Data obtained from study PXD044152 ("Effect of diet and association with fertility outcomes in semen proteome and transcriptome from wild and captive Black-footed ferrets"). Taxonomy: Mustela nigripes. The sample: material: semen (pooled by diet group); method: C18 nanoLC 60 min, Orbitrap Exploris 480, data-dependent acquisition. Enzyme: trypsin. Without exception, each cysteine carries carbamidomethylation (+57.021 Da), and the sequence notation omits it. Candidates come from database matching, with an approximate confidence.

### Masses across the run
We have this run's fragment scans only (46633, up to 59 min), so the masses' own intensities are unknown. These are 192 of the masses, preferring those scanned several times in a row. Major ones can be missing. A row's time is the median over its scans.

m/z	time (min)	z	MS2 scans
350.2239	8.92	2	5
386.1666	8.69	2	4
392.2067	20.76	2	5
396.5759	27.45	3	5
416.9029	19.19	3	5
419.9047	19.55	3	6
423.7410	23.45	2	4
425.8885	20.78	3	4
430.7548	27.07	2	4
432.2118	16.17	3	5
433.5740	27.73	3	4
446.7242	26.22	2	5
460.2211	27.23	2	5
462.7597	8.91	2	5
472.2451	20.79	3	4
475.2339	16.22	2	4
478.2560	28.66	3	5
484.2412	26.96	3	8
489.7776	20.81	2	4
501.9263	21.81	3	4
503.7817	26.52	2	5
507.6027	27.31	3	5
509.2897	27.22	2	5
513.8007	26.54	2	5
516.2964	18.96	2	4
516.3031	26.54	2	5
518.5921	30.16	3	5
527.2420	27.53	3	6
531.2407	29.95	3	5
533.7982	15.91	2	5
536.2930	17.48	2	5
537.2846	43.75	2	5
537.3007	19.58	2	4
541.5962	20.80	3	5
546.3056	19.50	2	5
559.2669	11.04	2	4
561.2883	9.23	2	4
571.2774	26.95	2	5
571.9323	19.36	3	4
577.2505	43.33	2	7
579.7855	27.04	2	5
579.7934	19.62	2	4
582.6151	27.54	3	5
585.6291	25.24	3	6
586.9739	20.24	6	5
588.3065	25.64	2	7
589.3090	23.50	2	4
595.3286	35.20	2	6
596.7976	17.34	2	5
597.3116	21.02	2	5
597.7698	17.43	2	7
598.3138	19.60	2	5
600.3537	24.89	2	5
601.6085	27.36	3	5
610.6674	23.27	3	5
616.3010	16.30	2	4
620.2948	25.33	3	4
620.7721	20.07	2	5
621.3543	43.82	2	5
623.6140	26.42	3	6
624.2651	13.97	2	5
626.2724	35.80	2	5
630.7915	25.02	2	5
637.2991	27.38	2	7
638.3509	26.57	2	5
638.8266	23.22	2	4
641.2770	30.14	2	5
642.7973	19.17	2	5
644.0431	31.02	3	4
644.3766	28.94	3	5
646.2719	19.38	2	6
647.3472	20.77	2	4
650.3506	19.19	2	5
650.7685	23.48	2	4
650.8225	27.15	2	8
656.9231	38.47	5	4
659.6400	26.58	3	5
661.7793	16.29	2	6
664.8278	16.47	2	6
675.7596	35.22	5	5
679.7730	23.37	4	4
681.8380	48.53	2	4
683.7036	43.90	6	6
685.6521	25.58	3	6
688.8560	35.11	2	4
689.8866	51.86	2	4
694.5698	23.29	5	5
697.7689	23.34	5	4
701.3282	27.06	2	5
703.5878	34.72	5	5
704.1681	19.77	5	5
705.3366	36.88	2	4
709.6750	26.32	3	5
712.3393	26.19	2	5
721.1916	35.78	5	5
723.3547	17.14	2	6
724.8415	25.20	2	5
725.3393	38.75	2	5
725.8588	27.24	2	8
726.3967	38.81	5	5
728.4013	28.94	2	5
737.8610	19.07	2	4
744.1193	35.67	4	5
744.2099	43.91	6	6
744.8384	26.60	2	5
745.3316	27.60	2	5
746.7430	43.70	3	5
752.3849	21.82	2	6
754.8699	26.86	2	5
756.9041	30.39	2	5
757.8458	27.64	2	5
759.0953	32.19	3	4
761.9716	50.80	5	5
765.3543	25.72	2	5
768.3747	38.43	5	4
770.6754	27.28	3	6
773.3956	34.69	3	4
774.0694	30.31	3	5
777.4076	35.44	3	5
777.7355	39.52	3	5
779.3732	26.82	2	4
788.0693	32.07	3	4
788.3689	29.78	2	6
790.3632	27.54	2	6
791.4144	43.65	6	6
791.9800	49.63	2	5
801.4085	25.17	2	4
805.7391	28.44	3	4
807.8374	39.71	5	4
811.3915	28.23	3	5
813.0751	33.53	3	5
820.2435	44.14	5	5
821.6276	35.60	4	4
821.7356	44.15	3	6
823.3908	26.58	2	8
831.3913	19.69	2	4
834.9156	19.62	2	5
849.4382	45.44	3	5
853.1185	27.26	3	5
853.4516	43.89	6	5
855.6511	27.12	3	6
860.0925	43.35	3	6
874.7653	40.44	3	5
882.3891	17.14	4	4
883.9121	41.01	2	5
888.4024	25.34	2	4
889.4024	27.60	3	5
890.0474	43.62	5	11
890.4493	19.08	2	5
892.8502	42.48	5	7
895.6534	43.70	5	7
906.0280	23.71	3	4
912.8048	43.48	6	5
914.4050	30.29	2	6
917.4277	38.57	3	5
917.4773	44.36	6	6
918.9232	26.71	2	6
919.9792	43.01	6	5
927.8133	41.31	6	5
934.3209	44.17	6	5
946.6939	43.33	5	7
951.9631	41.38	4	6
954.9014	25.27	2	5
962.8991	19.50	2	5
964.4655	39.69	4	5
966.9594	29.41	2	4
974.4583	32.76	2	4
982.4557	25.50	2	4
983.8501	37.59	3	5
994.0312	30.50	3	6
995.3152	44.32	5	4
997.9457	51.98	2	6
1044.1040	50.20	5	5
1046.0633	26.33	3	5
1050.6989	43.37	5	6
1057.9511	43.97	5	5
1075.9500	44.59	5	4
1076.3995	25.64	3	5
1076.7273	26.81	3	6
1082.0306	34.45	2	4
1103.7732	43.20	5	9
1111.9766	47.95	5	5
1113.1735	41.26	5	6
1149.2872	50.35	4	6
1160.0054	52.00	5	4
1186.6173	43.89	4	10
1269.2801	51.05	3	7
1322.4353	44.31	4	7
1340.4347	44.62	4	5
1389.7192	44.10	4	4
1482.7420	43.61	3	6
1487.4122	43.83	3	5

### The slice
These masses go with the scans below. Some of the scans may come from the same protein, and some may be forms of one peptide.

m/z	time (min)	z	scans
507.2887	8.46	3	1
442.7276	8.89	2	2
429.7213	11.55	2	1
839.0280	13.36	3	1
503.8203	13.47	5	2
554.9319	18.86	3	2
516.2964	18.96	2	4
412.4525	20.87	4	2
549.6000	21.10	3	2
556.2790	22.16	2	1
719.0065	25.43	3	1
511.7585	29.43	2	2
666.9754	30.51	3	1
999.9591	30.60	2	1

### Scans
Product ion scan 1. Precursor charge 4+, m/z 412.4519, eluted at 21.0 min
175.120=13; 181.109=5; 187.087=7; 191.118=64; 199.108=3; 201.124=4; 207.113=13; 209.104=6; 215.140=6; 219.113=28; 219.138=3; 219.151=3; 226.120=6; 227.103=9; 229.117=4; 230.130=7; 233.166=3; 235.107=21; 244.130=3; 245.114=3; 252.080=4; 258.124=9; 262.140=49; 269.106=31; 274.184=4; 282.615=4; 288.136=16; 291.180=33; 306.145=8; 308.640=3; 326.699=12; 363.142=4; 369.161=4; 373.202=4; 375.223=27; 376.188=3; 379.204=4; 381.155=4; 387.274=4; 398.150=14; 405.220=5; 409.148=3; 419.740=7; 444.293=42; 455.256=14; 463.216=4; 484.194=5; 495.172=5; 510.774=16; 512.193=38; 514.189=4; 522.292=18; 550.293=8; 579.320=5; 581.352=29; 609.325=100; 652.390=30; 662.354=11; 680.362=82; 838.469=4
Peaks accounted for: 175.120 -> y1 +R | 274.184 -> y2 +V | 387.274 -> y3 +I | 444.293 -> y4 +G | 581.352 -> y5 +H | 291.180 -> y5²⁺ | 652.390 -> y6 +A | 326.699 -> y6²⁺ | 838.469 -> y7 +W | 419.740 -> y7²⁺ | 455.256 -> y8²⁺ +A | 379.204 -> y10³⁺ +PE | 269.106 -> b2 +MH | 398.150 -> b3 +E | 512.193 -> b4 +N | 510.774 -> y9-H2O²⁺ | 495.172 -> b4-NH3 | 484.194 -> a4 | 363.142 -> int. HEN-H2O | 381.155 -> int. HEN
Peptide call: MHENPEAWAHGIVR
Reliability: almost certain
Source protein: Cytosolic 5'-nucleotidase 1B isoform X3 (NT5C1B, A0A8U0MLS9, Mustela putorius)

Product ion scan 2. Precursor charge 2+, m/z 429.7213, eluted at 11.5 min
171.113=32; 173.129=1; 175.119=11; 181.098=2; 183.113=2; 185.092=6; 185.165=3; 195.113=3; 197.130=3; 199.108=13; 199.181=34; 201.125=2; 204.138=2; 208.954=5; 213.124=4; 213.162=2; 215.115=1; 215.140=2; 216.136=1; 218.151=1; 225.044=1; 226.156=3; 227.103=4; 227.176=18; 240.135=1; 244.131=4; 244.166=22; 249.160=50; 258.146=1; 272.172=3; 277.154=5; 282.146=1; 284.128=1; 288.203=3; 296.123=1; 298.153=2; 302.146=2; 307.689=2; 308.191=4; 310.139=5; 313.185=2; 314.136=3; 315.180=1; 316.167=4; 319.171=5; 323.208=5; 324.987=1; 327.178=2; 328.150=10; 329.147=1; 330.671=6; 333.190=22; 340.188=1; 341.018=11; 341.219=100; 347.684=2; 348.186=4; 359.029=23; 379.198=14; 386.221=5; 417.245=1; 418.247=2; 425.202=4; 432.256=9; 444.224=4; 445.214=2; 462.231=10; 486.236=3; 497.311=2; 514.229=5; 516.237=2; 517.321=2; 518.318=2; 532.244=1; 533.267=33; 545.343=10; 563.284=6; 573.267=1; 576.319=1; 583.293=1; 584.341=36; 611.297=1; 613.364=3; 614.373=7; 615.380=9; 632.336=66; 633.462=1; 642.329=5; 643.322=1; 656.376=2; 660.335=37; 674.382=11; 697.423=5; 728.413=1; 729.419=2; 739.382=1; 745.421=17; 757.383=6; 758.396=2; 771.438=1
Peaks accounted for: 333.190 -> y2 +WK | 462.231 -> y3 +E | 563.284 -> y4 +T | 282.146 -> y4²⁺ | 660.335 -> y5 +P | 330.671 -> y5²⁺ | 757.383 -> y6 +P | 379.198 -> y6²⁺ | 199.108 -> b2 +TP | 315.180 -> y2-H2O | 316.167 -> y2-NH3 | 444.224 -> y3-H2O | 445.214 -> y3-NH3 | 642.329 -> y5-H2O | 739.382 -> y6-H2O | 181.098 -> b2-H2O | 171.113 -> a2 | 310.139 -> int. PTE-H2O | 328.150 -> int. PTE | 425.202 -> int. PPTE | 514.229 -> int. PTEW
Peptide call: TPPTEWK
Reliability: highly likely
Source protein: Cytosolic 5'-nucleotidase 1B isoform X3 (NT5C1B, A0A8U0MLS9, Mustela putorius)
Likely co-fragmented peptide: SPEIISGR [z=2] - 175.119 -> y1 | 185.092 -> b2 | 314.136 -> b3 | 319.171 -> y3 | 432.256 -> y4 | 545.343 -> y5 | 674.382 -> y6 | 771.438 -> y7

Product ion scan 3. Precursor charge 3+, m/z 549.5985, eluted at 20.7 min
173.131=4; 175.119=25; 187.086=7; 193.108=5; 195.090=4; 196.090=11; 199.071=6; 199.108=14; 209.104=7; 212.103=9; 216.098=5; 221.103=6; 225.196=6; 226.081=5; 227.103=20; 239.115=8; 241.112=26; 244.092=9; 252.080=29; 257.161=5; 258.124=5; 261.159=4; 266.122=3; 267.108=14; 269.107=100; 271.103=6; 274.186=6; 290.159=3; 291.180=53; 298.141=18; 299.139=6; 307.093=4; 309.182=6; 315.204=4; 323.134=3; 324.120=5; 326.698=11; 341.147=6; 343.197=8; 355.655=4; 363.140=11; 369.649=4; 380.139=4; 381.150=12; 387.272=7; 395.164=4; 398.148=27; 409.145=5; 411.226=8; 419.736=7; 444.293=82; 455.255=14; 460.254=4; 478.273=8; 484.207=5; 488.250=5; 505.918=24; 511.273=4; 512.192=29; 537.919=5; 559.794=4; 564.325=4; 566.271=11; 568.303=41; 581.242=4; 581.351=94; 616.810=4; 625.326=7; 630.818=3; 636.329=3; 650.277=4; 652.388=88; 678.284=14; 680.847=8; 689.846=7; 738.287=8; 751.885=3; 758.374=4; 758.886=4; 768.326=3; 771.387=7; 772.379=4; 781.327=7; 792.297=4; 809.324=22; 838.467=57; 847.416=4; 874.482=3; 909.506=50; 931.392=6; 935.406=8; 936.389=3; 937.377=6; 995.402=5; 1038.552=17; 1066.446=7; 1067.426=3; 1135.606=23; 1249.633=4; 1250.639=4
The same neutral mass as scan 1, at another charge and at about the same time. Shared peaks include that scan's y4, y5, y5²⁺, y6, y6²⁺, y7, y7²⁺ and y8²⁺.
Peaks accounted for: 175.119 -> y1 +R | 274.186 -> y2 +V | 387.272 -> y3 +I | 444.293 -> y4 +G | 581.351 -> y5 +H | 291.180 -> y5²⁺ | 652.388 -> y6 +A | 326.698 -> y6²⁺ | 838.467 -> y7 +W | 419.736 -> y7²⁺ | 909.506 -> y8 +A | 455.255 -> y8²⁺ | 1038.552 -> y9 +E | 1135.606 -> y10 +P | 568.303 -> y10²⁺ | 1249.633 -> y11 +N | 625.326 -> y11²⁺ | 689.846 -> y12²⁺ +E | 758.374 -> y13²⁺ +H | 505.918 -> y13³⁺ | 269.107 -> b2 +MH | 398.148 -> b3 +E | 512.192 -> b4 +N | 738.287 -> b6 +PE | 369.649 -> b6²⁺ | 809.324 -> b7 +A | 995.402 -> b8 +W | 1066.446 -> b9 +A | 257.161 -> y2-NH3 | 564.325 -> y5-NH3 | 411.226 -> y7-NH3²⁺ | 559.794 -> y10-NH3²⁺ | 616.810 -> y11-NH3²⁺ | 680.847 -> y12-H2O²⁺ | 380.139 -> b3-H2O | 792.297 -> b7-NH3 | 241.112 -> a2 | 781.327 -> a7 | 199.108 -> int. PE-CO | 209.104 -> int. AH | 212.103 -> int. NP | 216.098 -> int. EN-CO | 226.081 -> int. EN-H2O | 227.103 -> int. PE | 239.115 -> int. HE-CO | 244.092 -> int. EN | 258.124 -> int. AW | 266.122 -> int. AHG | 267.108 -> int. HE | 298.141 -> int. PEA | 323.134 -> int. ENP-H2O | 341.147 -> int. ENP | 363.140 -> int. HEN-H2O | 381.150 -> int. HEN | 1250.639 -> y11 iso1
Peptide call: MHENPEAWAHGIVR
Reliability: almost certain
Source protein: Cytosolic 5'-nucleotidase 1B isoform X3 (NT5C1B, A0A8U0MLS9, Mustela putorius)

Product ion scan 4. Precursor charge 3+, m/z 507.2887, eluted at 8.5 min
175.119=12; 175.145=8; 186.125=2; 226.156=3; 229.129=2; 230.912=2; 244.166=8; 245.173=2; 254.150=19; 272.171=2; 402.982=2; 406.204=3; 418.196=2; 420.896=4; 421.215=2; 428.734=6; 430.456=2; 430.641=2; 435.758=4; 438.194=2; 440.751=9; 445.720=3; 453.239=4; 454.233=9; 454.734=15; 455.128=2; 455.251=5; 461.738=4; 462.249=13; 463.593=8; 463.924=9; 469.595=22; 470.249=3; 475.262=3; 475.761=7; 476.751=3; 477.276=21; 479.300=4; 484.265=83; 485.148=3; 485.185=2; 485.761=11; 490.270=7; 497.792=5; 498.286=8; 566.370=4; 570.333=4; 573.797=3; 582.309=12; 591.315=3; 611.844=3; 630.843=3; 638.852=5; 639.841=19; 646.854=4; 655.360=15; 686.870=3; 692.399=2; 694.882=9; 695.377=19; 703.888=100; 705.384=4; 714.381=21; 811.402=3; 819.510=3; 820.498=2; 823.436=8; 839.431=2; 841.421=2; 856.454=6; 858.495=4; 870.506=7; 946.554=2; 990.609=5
Peaks accounted for: 244.166 -> y2 +PK | 566.370 -> y5 +PPK | 819.510 -> y7 +PR | 611.844 -> y10²⁺ +CSR | 655.360 -> y11²⁺ +S | 703.888 -> y12²⁺ +P | 469.595 -> y12³⁺ | 638.852 -> b11²⁺ | 226.156 -> y2-H2O | 646.854 -> y11-NH3²⁺ | 694.882 -> y12-H2O²⁺ | 695.377 -> y12-NH3²⁺
Peptide call: IPSCSRPRPPKPK
Reliability: highly likely
Source protein: Cytosolic 5'-nucleotidase 1B isoform X3 (NT5C1B, A0A8U0MLS9, Mustela putorius)

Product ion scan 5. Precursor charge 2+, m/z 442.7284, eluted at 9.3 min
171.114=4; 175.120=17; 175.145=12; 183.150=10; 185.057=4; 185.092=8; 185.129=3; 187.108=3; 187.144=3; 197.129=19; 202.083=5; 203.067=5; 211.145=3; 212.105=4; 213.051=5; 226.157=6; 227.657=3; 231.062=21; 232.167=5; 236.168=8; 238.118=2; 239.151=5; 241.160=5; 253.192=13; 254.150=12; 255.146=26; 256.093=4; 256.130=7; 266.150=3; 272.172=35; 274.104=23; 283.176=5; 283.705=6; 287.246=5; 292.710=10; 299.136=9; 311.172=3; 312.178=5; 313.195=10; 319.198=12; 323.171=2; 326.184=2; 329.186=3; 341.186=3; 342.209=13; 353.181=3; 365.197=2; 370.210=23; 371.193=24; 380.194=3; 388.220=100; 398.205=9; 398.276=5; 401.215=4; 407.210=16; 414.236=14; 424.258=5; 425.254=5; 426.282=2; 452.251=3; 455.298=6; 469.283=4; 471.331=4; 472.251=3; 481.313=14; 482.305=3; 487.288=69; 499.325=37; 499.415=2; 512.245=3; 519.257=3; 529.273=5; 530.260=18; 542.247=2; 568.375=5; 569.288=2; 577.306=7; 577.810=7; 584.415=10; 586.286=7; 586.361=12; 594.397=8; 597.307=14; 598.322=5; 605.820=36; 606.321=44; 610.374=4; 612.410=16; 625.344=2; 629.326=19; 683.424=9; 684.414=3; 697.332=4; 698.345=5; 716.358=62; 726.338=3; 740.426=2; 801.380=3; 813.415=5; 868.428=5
Peaks accounted for: 175.120 -> y1 +R | 272.172 -> y2 +P | 401.215 -> y3 +E | 530.260 -> y4 +E | 629.326 -> y5 +V | 716.358 -> y6 +S | 813.415 -> y7 +P | 407.210 -> y7²⁺ | 256.130 -> b3 +APS | 255.146 -> y2-NH3 | 512.245 -> y4-H2O | 698.345 -> y6-H2O | 398.205 -> y7-H2O²⁺ | 238.118 -> b3-H2O | 542.247 -> int. PSVEE
Peptide call: APSVEEPR
Reliability: almost certain
Source protein: Cytosolic 5'-nucleotidase 1B isoform X3 (NT5C1B, A0A8U0MLS9, Mustela putorius)

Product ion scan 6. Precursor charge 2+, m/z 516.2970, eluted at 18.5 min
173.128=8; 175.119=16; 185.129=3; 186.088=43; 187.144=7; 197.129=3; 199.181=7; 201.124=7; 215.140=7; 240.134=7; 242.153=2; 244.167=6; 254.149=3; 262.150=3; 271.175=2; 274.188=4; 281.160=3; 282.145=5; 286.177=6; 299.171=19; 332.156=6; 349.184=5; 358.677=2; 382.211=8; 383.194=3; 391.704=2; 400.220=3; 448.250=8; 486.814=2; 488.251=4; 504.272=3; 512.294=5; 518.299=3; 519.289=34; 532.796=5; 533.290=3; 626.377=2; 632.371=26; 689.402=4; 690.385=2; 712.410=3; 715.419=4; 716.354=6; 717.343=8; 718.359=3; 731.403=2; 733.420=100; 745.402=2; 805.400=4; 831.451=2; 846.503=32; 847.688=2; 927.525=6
Peaks accounted for: 175.119 -> y1 +R | 262.150 -> y2 +S | 349.184 -> y3 +S | 448.250 -> y4 +V | 519.289 -> y5 +A | 632.371 -> y6 +I | 733.420 -> y7 +T | 846.503 -> y8 +I | 186.088 -> b2 +NA | 299.171 -> b3 +I | 400.220 -> b4 +T | 332.156 -> y3-NH3 | 281.160 -> b3-H2O | 282.145 -> b3-NH3 | 382.211 -> b4-H2O | 383.194 -> b4-NH3 | 271.175 -> a3 | 185.129 -> int. AI | 187.144 -> int. IT-CO | 197.129 -> int. IT-H2O | 215.140 -> int. IT | 286.177 -> int. AIT
Peptide call: NAITIAVSSR
Reliability: almost certain
Source protein: Cytosolic 5'-nucleotidase 1B isoform X3 (NT5C1B, A0A8U0MLS9, Mustela putorius)

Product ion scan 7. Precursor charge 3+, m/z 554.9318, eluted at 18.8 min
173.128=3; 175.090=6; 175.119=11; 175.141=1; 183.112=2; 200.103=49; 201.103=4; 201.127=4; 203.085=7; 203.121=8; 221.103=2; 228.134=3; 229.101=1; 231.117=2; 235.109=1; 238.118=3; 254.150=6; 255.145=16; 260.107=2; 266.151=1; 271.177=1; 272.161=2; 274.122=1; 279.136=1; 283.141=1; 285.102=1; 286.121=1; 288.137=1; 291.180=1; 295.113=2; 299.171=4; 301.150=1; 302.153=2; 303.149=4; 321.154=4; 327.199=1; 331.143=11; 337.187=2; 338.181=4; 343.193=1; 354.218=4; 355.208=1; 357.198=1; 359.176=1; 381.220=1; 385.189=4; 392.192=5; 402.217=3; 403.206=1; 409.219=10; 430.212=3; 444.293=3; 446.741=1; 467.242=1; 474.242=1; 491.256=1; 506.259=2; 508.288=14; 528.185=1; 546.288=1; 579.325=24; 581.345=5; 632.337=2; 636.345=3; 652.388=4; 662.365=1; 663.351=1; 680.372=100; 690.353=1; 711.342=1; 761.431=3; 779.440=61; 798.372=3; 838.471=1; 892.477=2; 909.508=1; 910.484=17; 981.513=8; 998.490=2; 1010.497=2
Compared with scan 1, this peptide measures about 16.00 Da heavier. The peaks in common include that scan's y1, y4, y5, y5²⁺, y6 and y7. Shifted by that mass: scan 1's b2 to 285.102, b4 to 528.185.
Peaks accounted for: 175.119 -> y1 +R | 444.293 -> y4 +GIV | 581.345 -> y5 +H | 291.180 -> y5²⁺ | 652.388 -> y6 +A | 838.471 -> y7 +W | 909.508 -> y8 +A | 285.102 -> b2 +M[Oxidation]H | 528.185 -> b4 +EN | 892.477 -> y8-NH3 | 446.741 -> y8-NH3²⁺ | 221.103 -> b2-CH4SO
Peptide call: M[Oxidation]HENPEAWAHGIVR
Reliability: highly likely
Source protein: Cytosolic 5'-nucleotidase 1B isoform X3 (NT5C1B, A0A8U0MLS9, Mustela putorius)
Likely co-fragmented peptide: GAAMVTAVAYR [z=2] - 200.103 -> b3 | 331.143 -> b4 | 338.181 -> y2 | 409.219 -> y3 | 430.212 -> b5 | 508.288 -> y4 | 579.325 -> y5 | 680.372 -> y6 | 779.440 -> y7 | 910.484 -> y8 | 981.513 -> y9

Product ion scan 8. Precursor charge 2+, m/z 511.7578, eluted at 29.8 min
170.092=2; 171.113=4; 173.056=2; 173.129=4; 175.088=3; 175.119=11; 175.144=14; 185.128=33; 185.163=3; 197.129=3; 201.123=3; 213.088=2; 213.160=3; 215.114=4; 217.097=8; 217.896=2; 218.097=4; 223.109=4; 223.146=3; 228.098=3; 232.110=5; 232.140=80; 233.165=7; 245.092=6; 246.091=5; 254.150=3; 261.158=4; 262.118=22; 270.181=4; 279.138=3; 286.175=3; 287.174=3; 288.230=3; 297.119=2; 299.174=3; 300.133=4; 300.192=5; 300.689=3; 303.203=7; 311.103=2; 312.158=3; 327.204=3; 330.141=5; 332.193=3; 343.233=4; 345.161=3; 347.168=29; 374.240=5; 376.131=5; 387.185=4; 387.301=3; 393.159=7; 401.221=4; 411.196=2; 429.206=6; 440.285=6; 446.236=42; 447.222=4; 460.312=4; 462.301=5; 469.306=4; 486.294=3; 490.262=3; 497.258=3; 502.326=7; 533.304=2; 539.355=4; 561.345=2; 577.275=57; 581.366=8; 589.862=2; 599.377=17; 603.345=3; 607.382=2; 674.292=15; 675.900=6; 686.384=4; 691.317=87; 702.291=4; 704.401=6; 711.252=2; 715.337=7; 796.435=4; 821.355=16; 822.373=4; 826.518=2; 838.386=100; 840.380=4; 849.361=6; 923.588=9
Peaks accounted for: 175.119 -> y1 +R | 232.140 -> y2 +G | 347.168 -> y3 +D | 691.317 -> y6 +NMV | 838.386 -> y7 +F | 185.128 -> b2 +AL | 332.193 -> b3 +F | 446.236 -> b4 +N | 577.275 -> b5 +M | 215.114 -> y2-NH3 | 330.141 -> y3-NH3 | 674.292 -> y6-NH3 | 821.355 -> y7-NH3 | 173.056 -> int. DG | 218.097 -> int. NM-CO | 233.165 -> int. LF-CO | 246.091 -> int. NM | 261.158 -> int. LF | 262.118 -> int. FN | 345.161 -> int. NMV | 393.159 -> int. FNM
Peptide call: ALFNMVDGR
Reliability: almost certain
Source protein: Cytosolic 5'-nucleotidase 1B isoform X3 (NT5C1B, A0A8U0MLS9, Mustela putorius)

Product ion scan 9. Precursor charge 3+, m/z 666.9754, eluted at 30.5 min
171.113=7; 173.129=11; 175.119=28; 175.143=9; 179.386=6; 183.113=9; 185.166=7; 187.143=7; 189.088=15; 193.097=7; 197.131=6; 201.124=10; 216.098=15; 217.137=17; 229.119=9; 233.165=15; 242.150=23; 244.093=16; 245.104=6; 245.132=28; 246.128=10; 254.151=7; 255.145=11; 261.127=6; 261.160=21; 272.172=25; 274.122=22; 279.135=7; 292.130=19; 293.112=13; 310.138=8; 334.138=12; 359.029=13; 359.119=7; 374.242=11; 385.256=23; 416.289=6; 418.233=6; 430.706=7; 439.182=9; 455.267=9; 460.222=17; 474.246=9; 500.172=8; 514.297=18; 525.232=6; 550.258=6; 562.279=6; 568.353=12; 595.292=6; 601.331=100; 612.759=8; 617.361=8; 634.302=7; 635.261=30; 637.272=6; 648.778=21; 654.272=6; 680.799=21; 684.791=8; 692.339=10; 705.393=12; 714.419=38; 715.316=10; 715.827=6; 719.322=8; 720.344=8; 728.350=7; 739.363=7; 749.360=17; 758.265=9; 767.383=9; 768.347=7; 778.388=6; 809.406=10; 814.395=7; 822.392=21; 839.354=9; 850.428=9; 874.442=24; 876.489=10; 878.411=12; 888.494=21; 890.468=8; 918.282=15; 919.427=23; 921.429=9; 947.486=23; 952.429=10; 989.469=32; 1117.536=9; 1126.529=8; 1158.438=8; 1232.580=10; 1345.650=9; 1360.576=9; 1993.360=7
Peaks accounted for: 175.119 -> y1 +R | 272.172 -> y2 +P | 385.256 -> y3 +L | 514.297 -> y4 +E | 601.331 -> y5 +S | 714.419 -> y6 +L | 874.442 -> y7 +C | 989.469 -> y8 +D | 1117.536 -> y9 +Q | 1232.580 -> y10 +D | 1345.650 -> y11 +L | 189.088 -> b2 +ST | 439.182 -> b4 +YS | 654.272 -> b6 +SQ | 255.145 -> y2-NH3 | 550.258 -> y9-H2O²⁺ | 728.350 -> y12-H2O²⁺ | 334.138 -> b3-H2O | 749.360 -> b7-H2O | 359.119 -> int. DQD
Peptide call: STYSSQLDQDCLSELPR
Reliability: almost certain
Source protein: Cytosolic 5'-nucleotidase 1B isoform X3 (NT5C1B, A0A8U0MLS9, Mustela putorius)

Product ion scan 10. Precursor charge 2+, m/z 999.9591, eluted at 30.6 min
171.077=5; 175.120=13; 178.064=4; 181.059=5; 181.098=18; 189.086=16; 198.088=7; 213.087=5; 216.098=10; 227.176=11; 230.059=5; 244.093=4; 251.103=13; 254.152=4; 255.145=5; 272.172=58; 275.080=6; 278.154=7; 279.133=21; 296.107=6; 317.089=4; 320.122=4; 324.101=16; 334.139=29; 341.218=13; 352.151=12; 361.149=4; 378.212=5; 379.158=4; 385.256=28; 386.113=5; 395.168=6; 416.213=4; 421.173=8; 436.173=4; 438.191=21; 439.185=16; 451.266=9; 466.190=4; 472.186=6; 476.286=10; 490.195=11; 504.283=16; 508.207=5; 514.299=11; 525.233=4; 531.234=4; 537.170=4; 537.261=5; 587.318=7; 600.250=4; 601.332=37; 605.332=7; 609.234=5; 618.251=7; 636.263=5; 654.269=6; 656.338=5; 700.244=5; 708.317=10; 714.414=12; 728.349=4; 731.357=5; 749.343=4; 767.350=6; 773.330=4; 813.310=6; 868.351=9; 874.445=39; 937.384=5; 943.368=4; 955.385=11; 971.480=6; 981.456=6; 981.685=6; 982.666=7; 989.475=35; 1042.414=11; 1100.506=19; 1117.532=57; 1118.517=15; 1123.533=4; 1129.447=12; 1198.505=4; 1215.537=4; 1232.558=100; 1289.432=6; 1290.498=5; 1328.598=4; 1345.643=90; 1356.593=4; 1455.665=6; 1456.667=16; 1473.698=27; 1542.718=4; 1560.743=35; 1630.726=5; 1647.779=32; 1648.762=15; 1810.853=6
Same neutral mass as scan 9, at another charge and at about the same time. Recurring here: scan 9's y4, y5, y6, y7, y8, y9, y10 and y11.
Peaks accounted for: 175.120 -> y1 +R | 272.172 -> y2 +P | 385.256 -> y3 +L | 514.299 -> y4 +E | 601.332 -> y5 +S | 714.414 -> y6 +L | 874.445 -> y7 +C | 989.475 -> y8 +D | 1117.532 -> y9 +Q | 1232.558 -> y10 +D | 1345.643 -> y11 +L | 1473.698 -> y12 +Q | 1560.743 -> y13 +S | 1647.779 -> y14 +S | 189.086 -> b2 +ST | 352.151 -> b3 +Y | 439.185 -> b4 +S | 654.269 -> b6 +SQ | 767.350 -> b7 +L | 255.145 -> y2-NH3 | 1100.506 -> y9-NH3 | 1215.537 -> y10-NH3 | 1456.667 -> y12-NH3 | 728.349 -> y12-H2O²⁺ | 1542.718 -> y13-H2O | 1630.726 -> y14-NH3 | 171.077 -> b2-H2O | 334.139 -> b3-H2O | 421.173 -> b4-H2O | 508.207 -> b5-H2O | 636.263 -> b6-H2O | 749.343 -> b7-H2O | 198.088 -> int. SQ-H2O | 216.098 -> int. SQ | 244.093 -> int. DQ | 251.103 -> int. YS | 416.213 -> int. SSQL | 466.190 -> int. YSSQ | 490.195 -> int. CLSE
Peptide call: STYSSQLDQDCLSELPR
Reliability: almost certain
Source protein: Cytosolic 5'-nucleotidase 1B isoform X3 (NT5C1B, A0A8U0MLS9, Mustela putorius)

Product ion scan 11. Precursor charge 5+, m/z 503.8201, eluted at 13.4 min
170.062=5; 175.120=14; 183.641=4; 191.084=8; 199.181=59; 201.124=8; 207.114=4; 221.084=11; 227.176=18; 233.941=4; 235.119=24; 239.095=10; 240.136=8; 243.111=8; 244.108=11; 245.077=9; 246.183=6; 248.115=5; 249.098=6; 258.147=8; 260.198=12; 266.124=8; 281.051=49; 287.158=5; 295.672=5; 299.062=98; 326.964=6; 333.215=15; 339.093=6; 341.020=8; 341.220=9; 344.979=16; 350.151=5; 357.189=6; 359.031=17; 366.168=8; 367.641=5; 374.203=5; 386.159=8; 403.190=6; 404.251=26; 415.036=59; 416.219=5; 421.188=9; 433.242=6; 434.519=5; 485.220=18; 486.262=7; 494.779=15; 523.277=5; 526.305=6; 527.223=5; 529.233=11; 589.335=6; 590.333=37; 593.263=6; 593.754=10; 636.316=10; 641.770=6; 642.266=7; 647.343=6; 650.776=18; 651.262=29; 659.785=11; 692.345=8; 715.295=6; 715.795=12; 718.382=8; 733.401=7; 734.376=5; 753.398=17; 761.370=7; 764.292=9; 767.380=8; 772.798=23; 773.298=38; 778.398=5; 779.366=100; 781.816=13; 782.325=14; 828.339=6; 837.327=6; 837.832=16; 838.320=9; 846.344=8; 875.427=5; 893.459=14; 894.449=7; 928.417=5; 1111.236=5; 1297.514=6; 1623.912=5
Peaks accounted for: 246.183 -> y2 +VK | 333.215 -> y3 +S | 404.251 -> y4 +A | 590.333 -> y5 +W | 295.672 -> y5²⁺ | 753.398 -> y6 +Y | 266.124 -> b2 +QH | 403.190 -> b3 +H | 659.785 -> b10²⁺ | 781.816 -> b12²⁺ +ED | 846.344 -> b13²⁺ +E | 287.158 -> y5-NH3²⁺ | 248.115 -> b2-H2O | 249.098 -> b2-NH3 | 386.159 -> b3-NH3 | 928.417 -> b7-NH3 | 529.233 -> b8-NH3²⁺ | 593.263 -> b9-H2O²⁺ | 593.754 -> b9-NH3²⁺ | 650.776 -> b10-H2O²⁺ | 651.262 -> b10-NH3²⁺ | 715.295 -> b11-H2O²⁺ | 715.795 -> b11-NH3²⁺ | 772.798 -> b12-H2O²⁺ | 773.298 -> b12-NH3²⁺ | 837.327 -> b13-H2O²⁺ | 837.832 -> b13-NH3²⁺ | 240.136 -> int. ASV-H2O | 258.147 -> int. ASV | 421.188 -> int. AYW | 782.325 -> b12²⁺ iso1
Peptide call: QHHQREEEEDEDEAYWASVK
Reliability: almost certain
Source protein: Cytosolic 5'-nucleotidase 1B isoform X3 (NT5C1B, A0A8U0MLS9, Mustela putorius)

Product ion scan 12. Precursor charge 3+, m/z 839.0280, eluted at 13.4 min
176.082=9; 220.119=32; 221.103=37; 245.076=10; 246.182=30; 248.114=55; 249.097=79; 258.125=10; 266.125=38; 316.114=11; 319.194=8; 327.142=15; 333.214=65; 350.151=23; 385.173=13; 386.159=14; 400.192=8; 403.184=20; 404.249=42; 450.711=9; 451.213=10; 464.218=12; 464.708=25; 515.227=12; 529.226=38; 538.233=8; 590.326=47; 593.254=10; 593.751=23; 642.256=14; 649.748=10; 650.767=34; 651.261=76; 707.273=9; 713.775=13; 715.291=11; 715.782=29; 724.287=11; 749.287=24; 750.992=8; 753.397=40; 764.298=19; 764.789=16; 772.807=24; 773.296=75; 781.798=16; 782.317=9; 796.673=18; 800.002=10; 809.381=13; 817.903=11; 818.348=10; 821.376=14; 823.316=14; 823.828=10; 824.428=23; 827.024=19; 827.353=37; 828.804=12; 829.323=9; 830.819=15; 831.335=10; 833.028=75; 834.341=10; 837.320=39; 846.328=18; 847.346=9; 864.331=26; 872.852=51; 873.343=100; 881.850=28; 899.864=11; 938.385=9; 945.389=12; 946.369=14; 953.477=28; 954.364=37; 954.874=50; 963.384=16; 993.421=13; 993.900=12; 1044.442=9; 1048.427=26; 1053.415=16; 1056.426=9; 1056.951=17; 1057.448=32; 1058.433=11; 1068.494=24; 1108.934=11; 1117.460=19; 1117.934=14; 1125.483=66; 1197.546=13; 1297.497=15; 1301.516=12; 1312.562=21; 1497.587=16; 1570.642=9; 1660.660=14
The same neutral mass as scan 11, at another charge and at about the same time. The peaks in common include that scan's b3, b12²⁺, b13²⁺, y2, y3, y4, y5 and y6.
Peaks accounted for: 246.182 -> y2 +VK | 333.214 -> y3 +S | 404.249 -> y4 +A | 590.326 -> y5 +W | 753.397 -> y6 +Y | 824.428 -> y7 +A | 953.477 -> y8 +E | 1068.494 -> y9 +D | 1197.546 -> y10 +E | 1312.562 -> y11 +D | 1570.642 -> y13 +EE | 1056.951 -> y17²⁺ | 1125.483 -> y18²⁺ +H | 266.125 -> b2 +QH | 403.184 -> b3 +H | 724.287 -> b11²⁺ | 781.798 -> b12²⁺ +D | 846.328 -> b13²⁺ +E | 881.850 -> b14²⁺ +A | 963.384 -> b15²⁺ +Y | 1056.426 -> b16²⁺ +W | 1048.427 -> y17-NH3²⁺ | 248.114 -> b2-H2O | 249.097 -> b2-NH3 | 385.173 -> b3-H2O | 386.159 -> b3-NH3 | 464.218 -> b7-H2O²⁺ | 464.708 -> b7-NH3²⁺ | 1057.448 -> b8-NH3 | 529.226 -> b8-NH3²⁺ | 593.254 -> b9-H2O²⁺ | 593.751 -> b9-NH3²⁺ | 1301.516 -> b10-NH3 | 650.767 -> b10-H2O²⁺ | 651.261 -> b10-NH3²⁺ | 715.291 -> b11-H2O²⁺ | 715.782 -> b11-NH3²⁺ | 772.807 -> b12-H2O²⁺ | 773.296 -> b12-NH3²⁺ | 837.320 -> b13-H2O²⁺ | 872.852 -> b14-H2O²⁺ | 873.343 -> b14-NH3²⁺ | 954.364 -> b15-H2O²⁺ | 954.874 -> b15-NH3²⁺ | 833.028 -> prec-H2O³⁺ | 245.076 -> int. ED | 258.125 -> int. WA | 316.114 -> int. DEA | 350.151 -> int. YW
Peptide call: QHHQREEEEDEDEAYWASVK
Reliability: almost certain
Source protein: Cytosolic 5'-nucleotidase 1B isoform X3 (NT5C1B, A0A8U0MLS9, Mustela putorius)

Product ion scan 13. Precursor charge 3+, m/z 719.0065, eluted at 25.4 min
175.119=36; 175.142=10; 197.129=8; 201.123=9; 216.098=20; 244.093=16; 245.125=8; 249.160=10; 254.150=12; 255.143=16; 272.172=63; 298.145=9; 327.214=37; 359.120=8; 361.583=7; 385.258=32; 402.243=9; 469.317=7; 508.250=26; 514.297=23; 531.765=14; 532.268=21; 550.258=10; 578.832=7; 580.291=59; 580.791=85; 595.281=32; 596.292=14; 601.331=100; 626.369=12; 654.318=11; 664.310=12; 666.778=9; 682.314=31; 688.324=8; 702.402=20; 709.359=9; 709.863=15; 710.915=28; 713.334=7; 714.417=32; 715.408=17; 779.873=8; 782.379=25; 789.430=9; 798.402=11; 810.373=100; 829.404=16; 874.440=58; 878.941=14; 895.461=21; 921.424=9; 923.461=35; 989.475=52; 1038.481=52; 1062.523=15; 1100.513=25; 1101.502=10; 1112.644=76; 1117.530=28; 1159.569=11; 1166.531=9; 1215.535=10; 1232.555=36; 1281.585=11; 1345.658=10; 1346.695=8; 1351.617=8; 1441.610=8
Compared with scan 9, this peptide measures about 156.09 Da heavier. Recurring here: scan 9's y4, y5, y6, y7, y8, y9, y10 and y11. Shifted by that mass: scan 9's b4 to 595.281 (b5 here), b6 to 810.373 (b7 here).
Peaks accounted for: 175.119 -> y1 +R | 272.172 -> y2 +P | 385.258 -> y3 +L | 514.297 -> y4 +E | 601.331 -> y5 +S | 714.417 -> y6 +L | 874.440 -> y7 +C | 989.475 -> y8 +D | 1117.530 -> y9 +Q | 1232.555 -> y10 +D | 1345.658 -> y11 +L | 508.250 -> b4 | 595.281 -> b5 +S | 298.145 -> b5²⁺ | 682.314 -> b6 +S | 810.373 -> b7 +Q | 923.461 -> b8 +L | 1038.481 -> b9 +D | 1166.531 -> b10 +Q | 1281.585 -> b11 +D | 1441.610 -> b12 +C | 255.143 -> y2-NH3 | 1100.513 -> y9-NH3 | 550.258 -> y9-H2O²⁺ | 1215.535 -> y10-NH3 | 664.310 -> b6-H2O | 654.318 -> a6 | 782.379 -> a7 | 895.461 -> a8 | 713.334 -> prec-NH3³⁺ | 201.123 -> int. LS | 216.098 -> int. SQ | 244.093 -> int. DQ | 359.120 -> int. DQD
Peptide call: RSTYSSQLDQDCLSELPR
Reliability: almost certain
Source protein: Cytosolic 5'-nucleotidase 1B isoform X3 (NT5C1B, A0A8U0MLS9, Mustela putorius)

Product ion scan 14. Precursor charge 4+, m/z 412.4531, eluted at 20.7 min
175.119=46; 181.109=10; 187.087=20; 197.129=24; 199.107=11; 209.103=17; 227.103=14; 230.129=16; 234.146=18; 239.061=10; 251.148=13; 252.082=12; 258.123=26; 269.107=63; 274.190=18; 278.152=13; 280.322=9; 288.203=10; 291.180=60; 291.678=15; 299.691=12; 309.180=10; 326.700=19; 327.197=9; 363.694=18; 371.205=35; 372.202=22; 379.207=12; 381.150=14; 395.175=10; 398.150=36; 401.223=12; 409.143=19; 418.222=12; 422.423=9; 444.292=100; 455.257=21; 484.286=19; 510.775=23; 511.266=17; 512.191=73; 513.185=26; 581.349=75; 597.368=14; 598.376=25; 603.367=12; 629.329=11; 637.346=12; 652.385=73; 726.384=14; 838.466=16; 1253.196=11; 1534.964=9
The same precursor as scan 1 and at about the same time. Recurring here: scan 1's y4, y5, y5²⁺, y6, y6²⁺, y7, y8²⁺ and y10³⁺.
Peaks accounted for: 175.119 -> y1 +R | 274.190 -> y2 +V | 444.292 -> y4 +GI | 581.349 -> y5 +H | 291.180 -> y5²⁺ | 652.385 -> y6 +A | 326.700 -> y6²⁺ | 838.466 -> y7 +W | 455.257 -> y8²⁺ +A | 379.207 -> y10³⁺ +PE | 269.107 -> b2 +MH | 398.150 -> b3 +E | 512.191 -> b4 +N | 510.775 -> y9-H2O²⁺ | 511.266 -> y9-NH3²⁺ | 181.109 -> int. AH-CO | 199.107 -> int. PE-CO | 209.103 -> int. AH | 227.103 -> int. PE | 230.129 -> int. AW-CO | 258.123 -> int. AW | 381.150 -> int. HEN
Peptide call: MHENPEAWAHGIVR
Reliability: almost certain
Source protein: Cytosolic 5'-nucleotidase 1B isoform X3 (NT5C1B, A0A8U0MLS9, Mustela putorius)

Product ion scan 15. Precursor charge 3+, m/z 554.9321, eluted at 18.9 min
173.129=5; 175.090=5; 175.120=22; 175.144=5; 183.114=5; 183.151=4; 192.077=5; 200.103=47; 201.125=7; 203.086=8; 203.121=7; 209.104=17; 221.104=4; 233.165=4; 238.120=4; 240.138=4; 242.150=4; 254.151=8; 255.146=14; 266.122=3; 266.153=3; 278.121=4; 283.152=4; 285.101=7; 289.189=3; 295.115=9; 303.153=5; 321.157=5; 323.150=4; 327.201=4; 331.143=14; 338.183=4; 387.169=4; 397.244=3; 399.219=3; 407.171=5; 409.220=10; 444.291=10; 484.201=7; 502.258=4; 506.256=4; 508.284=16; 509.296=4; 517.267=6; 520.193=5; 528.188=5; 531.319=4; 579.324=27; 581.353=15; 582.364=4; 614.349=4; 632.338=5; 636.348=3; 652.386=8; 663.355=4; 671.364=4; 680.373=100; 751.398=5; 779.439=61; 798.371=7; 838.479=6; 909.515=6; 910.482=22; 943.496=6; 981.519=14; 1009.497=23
The same precursor as scan 7 and at about the same time. Shared peaks include scan 7's b2, b4, y1, y4, y5, y6, y7 and y8.
Peaks accounted for: 175.120 -> y1 +R | 444.291 -> y4 +GIV | 581.353 -> y5 +H | 652.386 -> y6 +A | 838.479 -> y7 +W | 909.515 -> y8 +A | 285.101 -> b2 +M[Oxidation]H | 528.188 -> b4 +EN | 221.104 -> b2-CH4SO
Peptide call: M[Oxidation]HENPEAWAHGIVR
Reliability: highly likely
Source protein: Cytosolic 5'-nucleotidase 1B isoform X3 (NT5C1B, A0A8U0MLS9, Mustela putorius)
Likely co-fragmented peptide: GAAMVTAVAYR [z=2] - 200.103 -> b3 | 331.143 -> b4 | 338.183 -> y2 | 409.220 -> y3 | 579.324 -> y5 | 680.373 -> y6 | 779.439 -> y7 | 910.482 -> y8 | 981.519 -> y9

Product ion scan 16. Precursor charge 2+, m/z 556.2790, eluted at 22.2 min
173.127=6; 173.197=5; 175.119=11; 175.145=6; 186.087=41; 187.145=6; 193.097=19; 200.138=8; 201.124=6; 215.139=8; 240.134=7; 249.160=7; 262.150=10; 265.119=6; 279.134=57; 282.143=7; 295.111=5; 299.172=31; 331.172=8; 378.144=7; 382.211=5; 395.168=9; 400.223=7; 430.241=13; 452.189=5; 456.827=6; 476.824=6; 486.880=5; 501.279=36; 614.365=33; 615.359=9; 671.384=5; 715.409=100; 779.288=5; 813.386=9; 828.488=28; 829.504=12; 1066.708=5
Relative to scan 6, this peptide measures about 79.96 Da heavier. The peaks in common include scan 6's b2, b3, b4, y1 and y2. Moved by the same mass: scan 6's y7 to 813.386.
Peaks accounted for: 175.119 -> y1 +R | 262.150 -> y2 +S | 813.386 -> y7 | 186.087 -> b2 +NA | 299.172 -> b3 +I | 400.223 -> b4 +T | 331.172 -> y3-H3PO4 | 430.241 -> y4-H3PO4 | 501.279 -> y5-H3PO4 | 614.365 -> y6-H3PO4 | 715.409 -> y7-H3PO4 | 828.488 -> y8-H3PO4 | 282.143 -> b3-NH3 | 382.211 -> b4-H2O | 187.145 -> int. IT-CO | 215.139 -> int. IT
Peptide call: NAITIAVS[Phospho]SR
Reliability: highly likely
Could also be: NAITIAVSS[Phospho]R - less likely
The peaks do not settle the modification site.
Source protein: Cytosolic 5'-nucleotidase 1B isoform X3 (NT5C1B, A0A8U0MLS9, Mustela putorius)

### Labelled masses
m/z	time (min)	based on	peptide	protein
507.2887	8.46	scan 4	IPSCSRPRPPKPK	NT5C1B
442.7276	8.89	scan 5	APSVEEPR	NT5C1B
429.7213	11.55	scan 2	TPPTEWK	NT5C1B
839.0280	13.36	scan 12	QHHQREEEEDEDEAYWASVK	NT5C1B
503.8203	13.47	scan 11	QHHQREEEEDEDEAYWASVK	NT5C1B
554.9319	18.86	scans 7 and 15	M[Oxidation]HENPEAWAHGIVR	NT5C1B
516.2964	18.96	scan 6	NAITIAVSSR	NT5C1B
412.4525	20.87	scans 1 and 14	MHENPEAWAHGIVR	NT5C1B
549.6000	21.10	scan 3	MHENPEAWAHGIVR	NT5C1B
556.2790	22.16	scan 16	NAITIAVS[Phospho]SR (site uncertain)	NT5C1B
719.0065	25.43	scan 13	RSTYSSQLDQDCLSELPR	NT5C1B
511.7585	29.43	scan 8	ALFNMVDGR	NT5C1B
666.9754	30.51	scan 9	STYSSQLDQDCLSELPR	NT5C1B
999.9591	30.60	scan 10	STYSSQLDQDCLSELPR	NT5C1B

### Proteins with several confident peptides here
- Scans 1, 2, 3, 4, 5, 6, 7, 8, 9, 10, 11, 12, 13, 14, 15 and 16: 9 peptides of Cytosolic 5'-nucleotidase 1B isoform X3 (NT5C1B, A0A8U0MLS9, Mustela putorius). These scans cover residues 73-80, 150-163, 180-186, 192-229 and 235-266 of its 555 residues.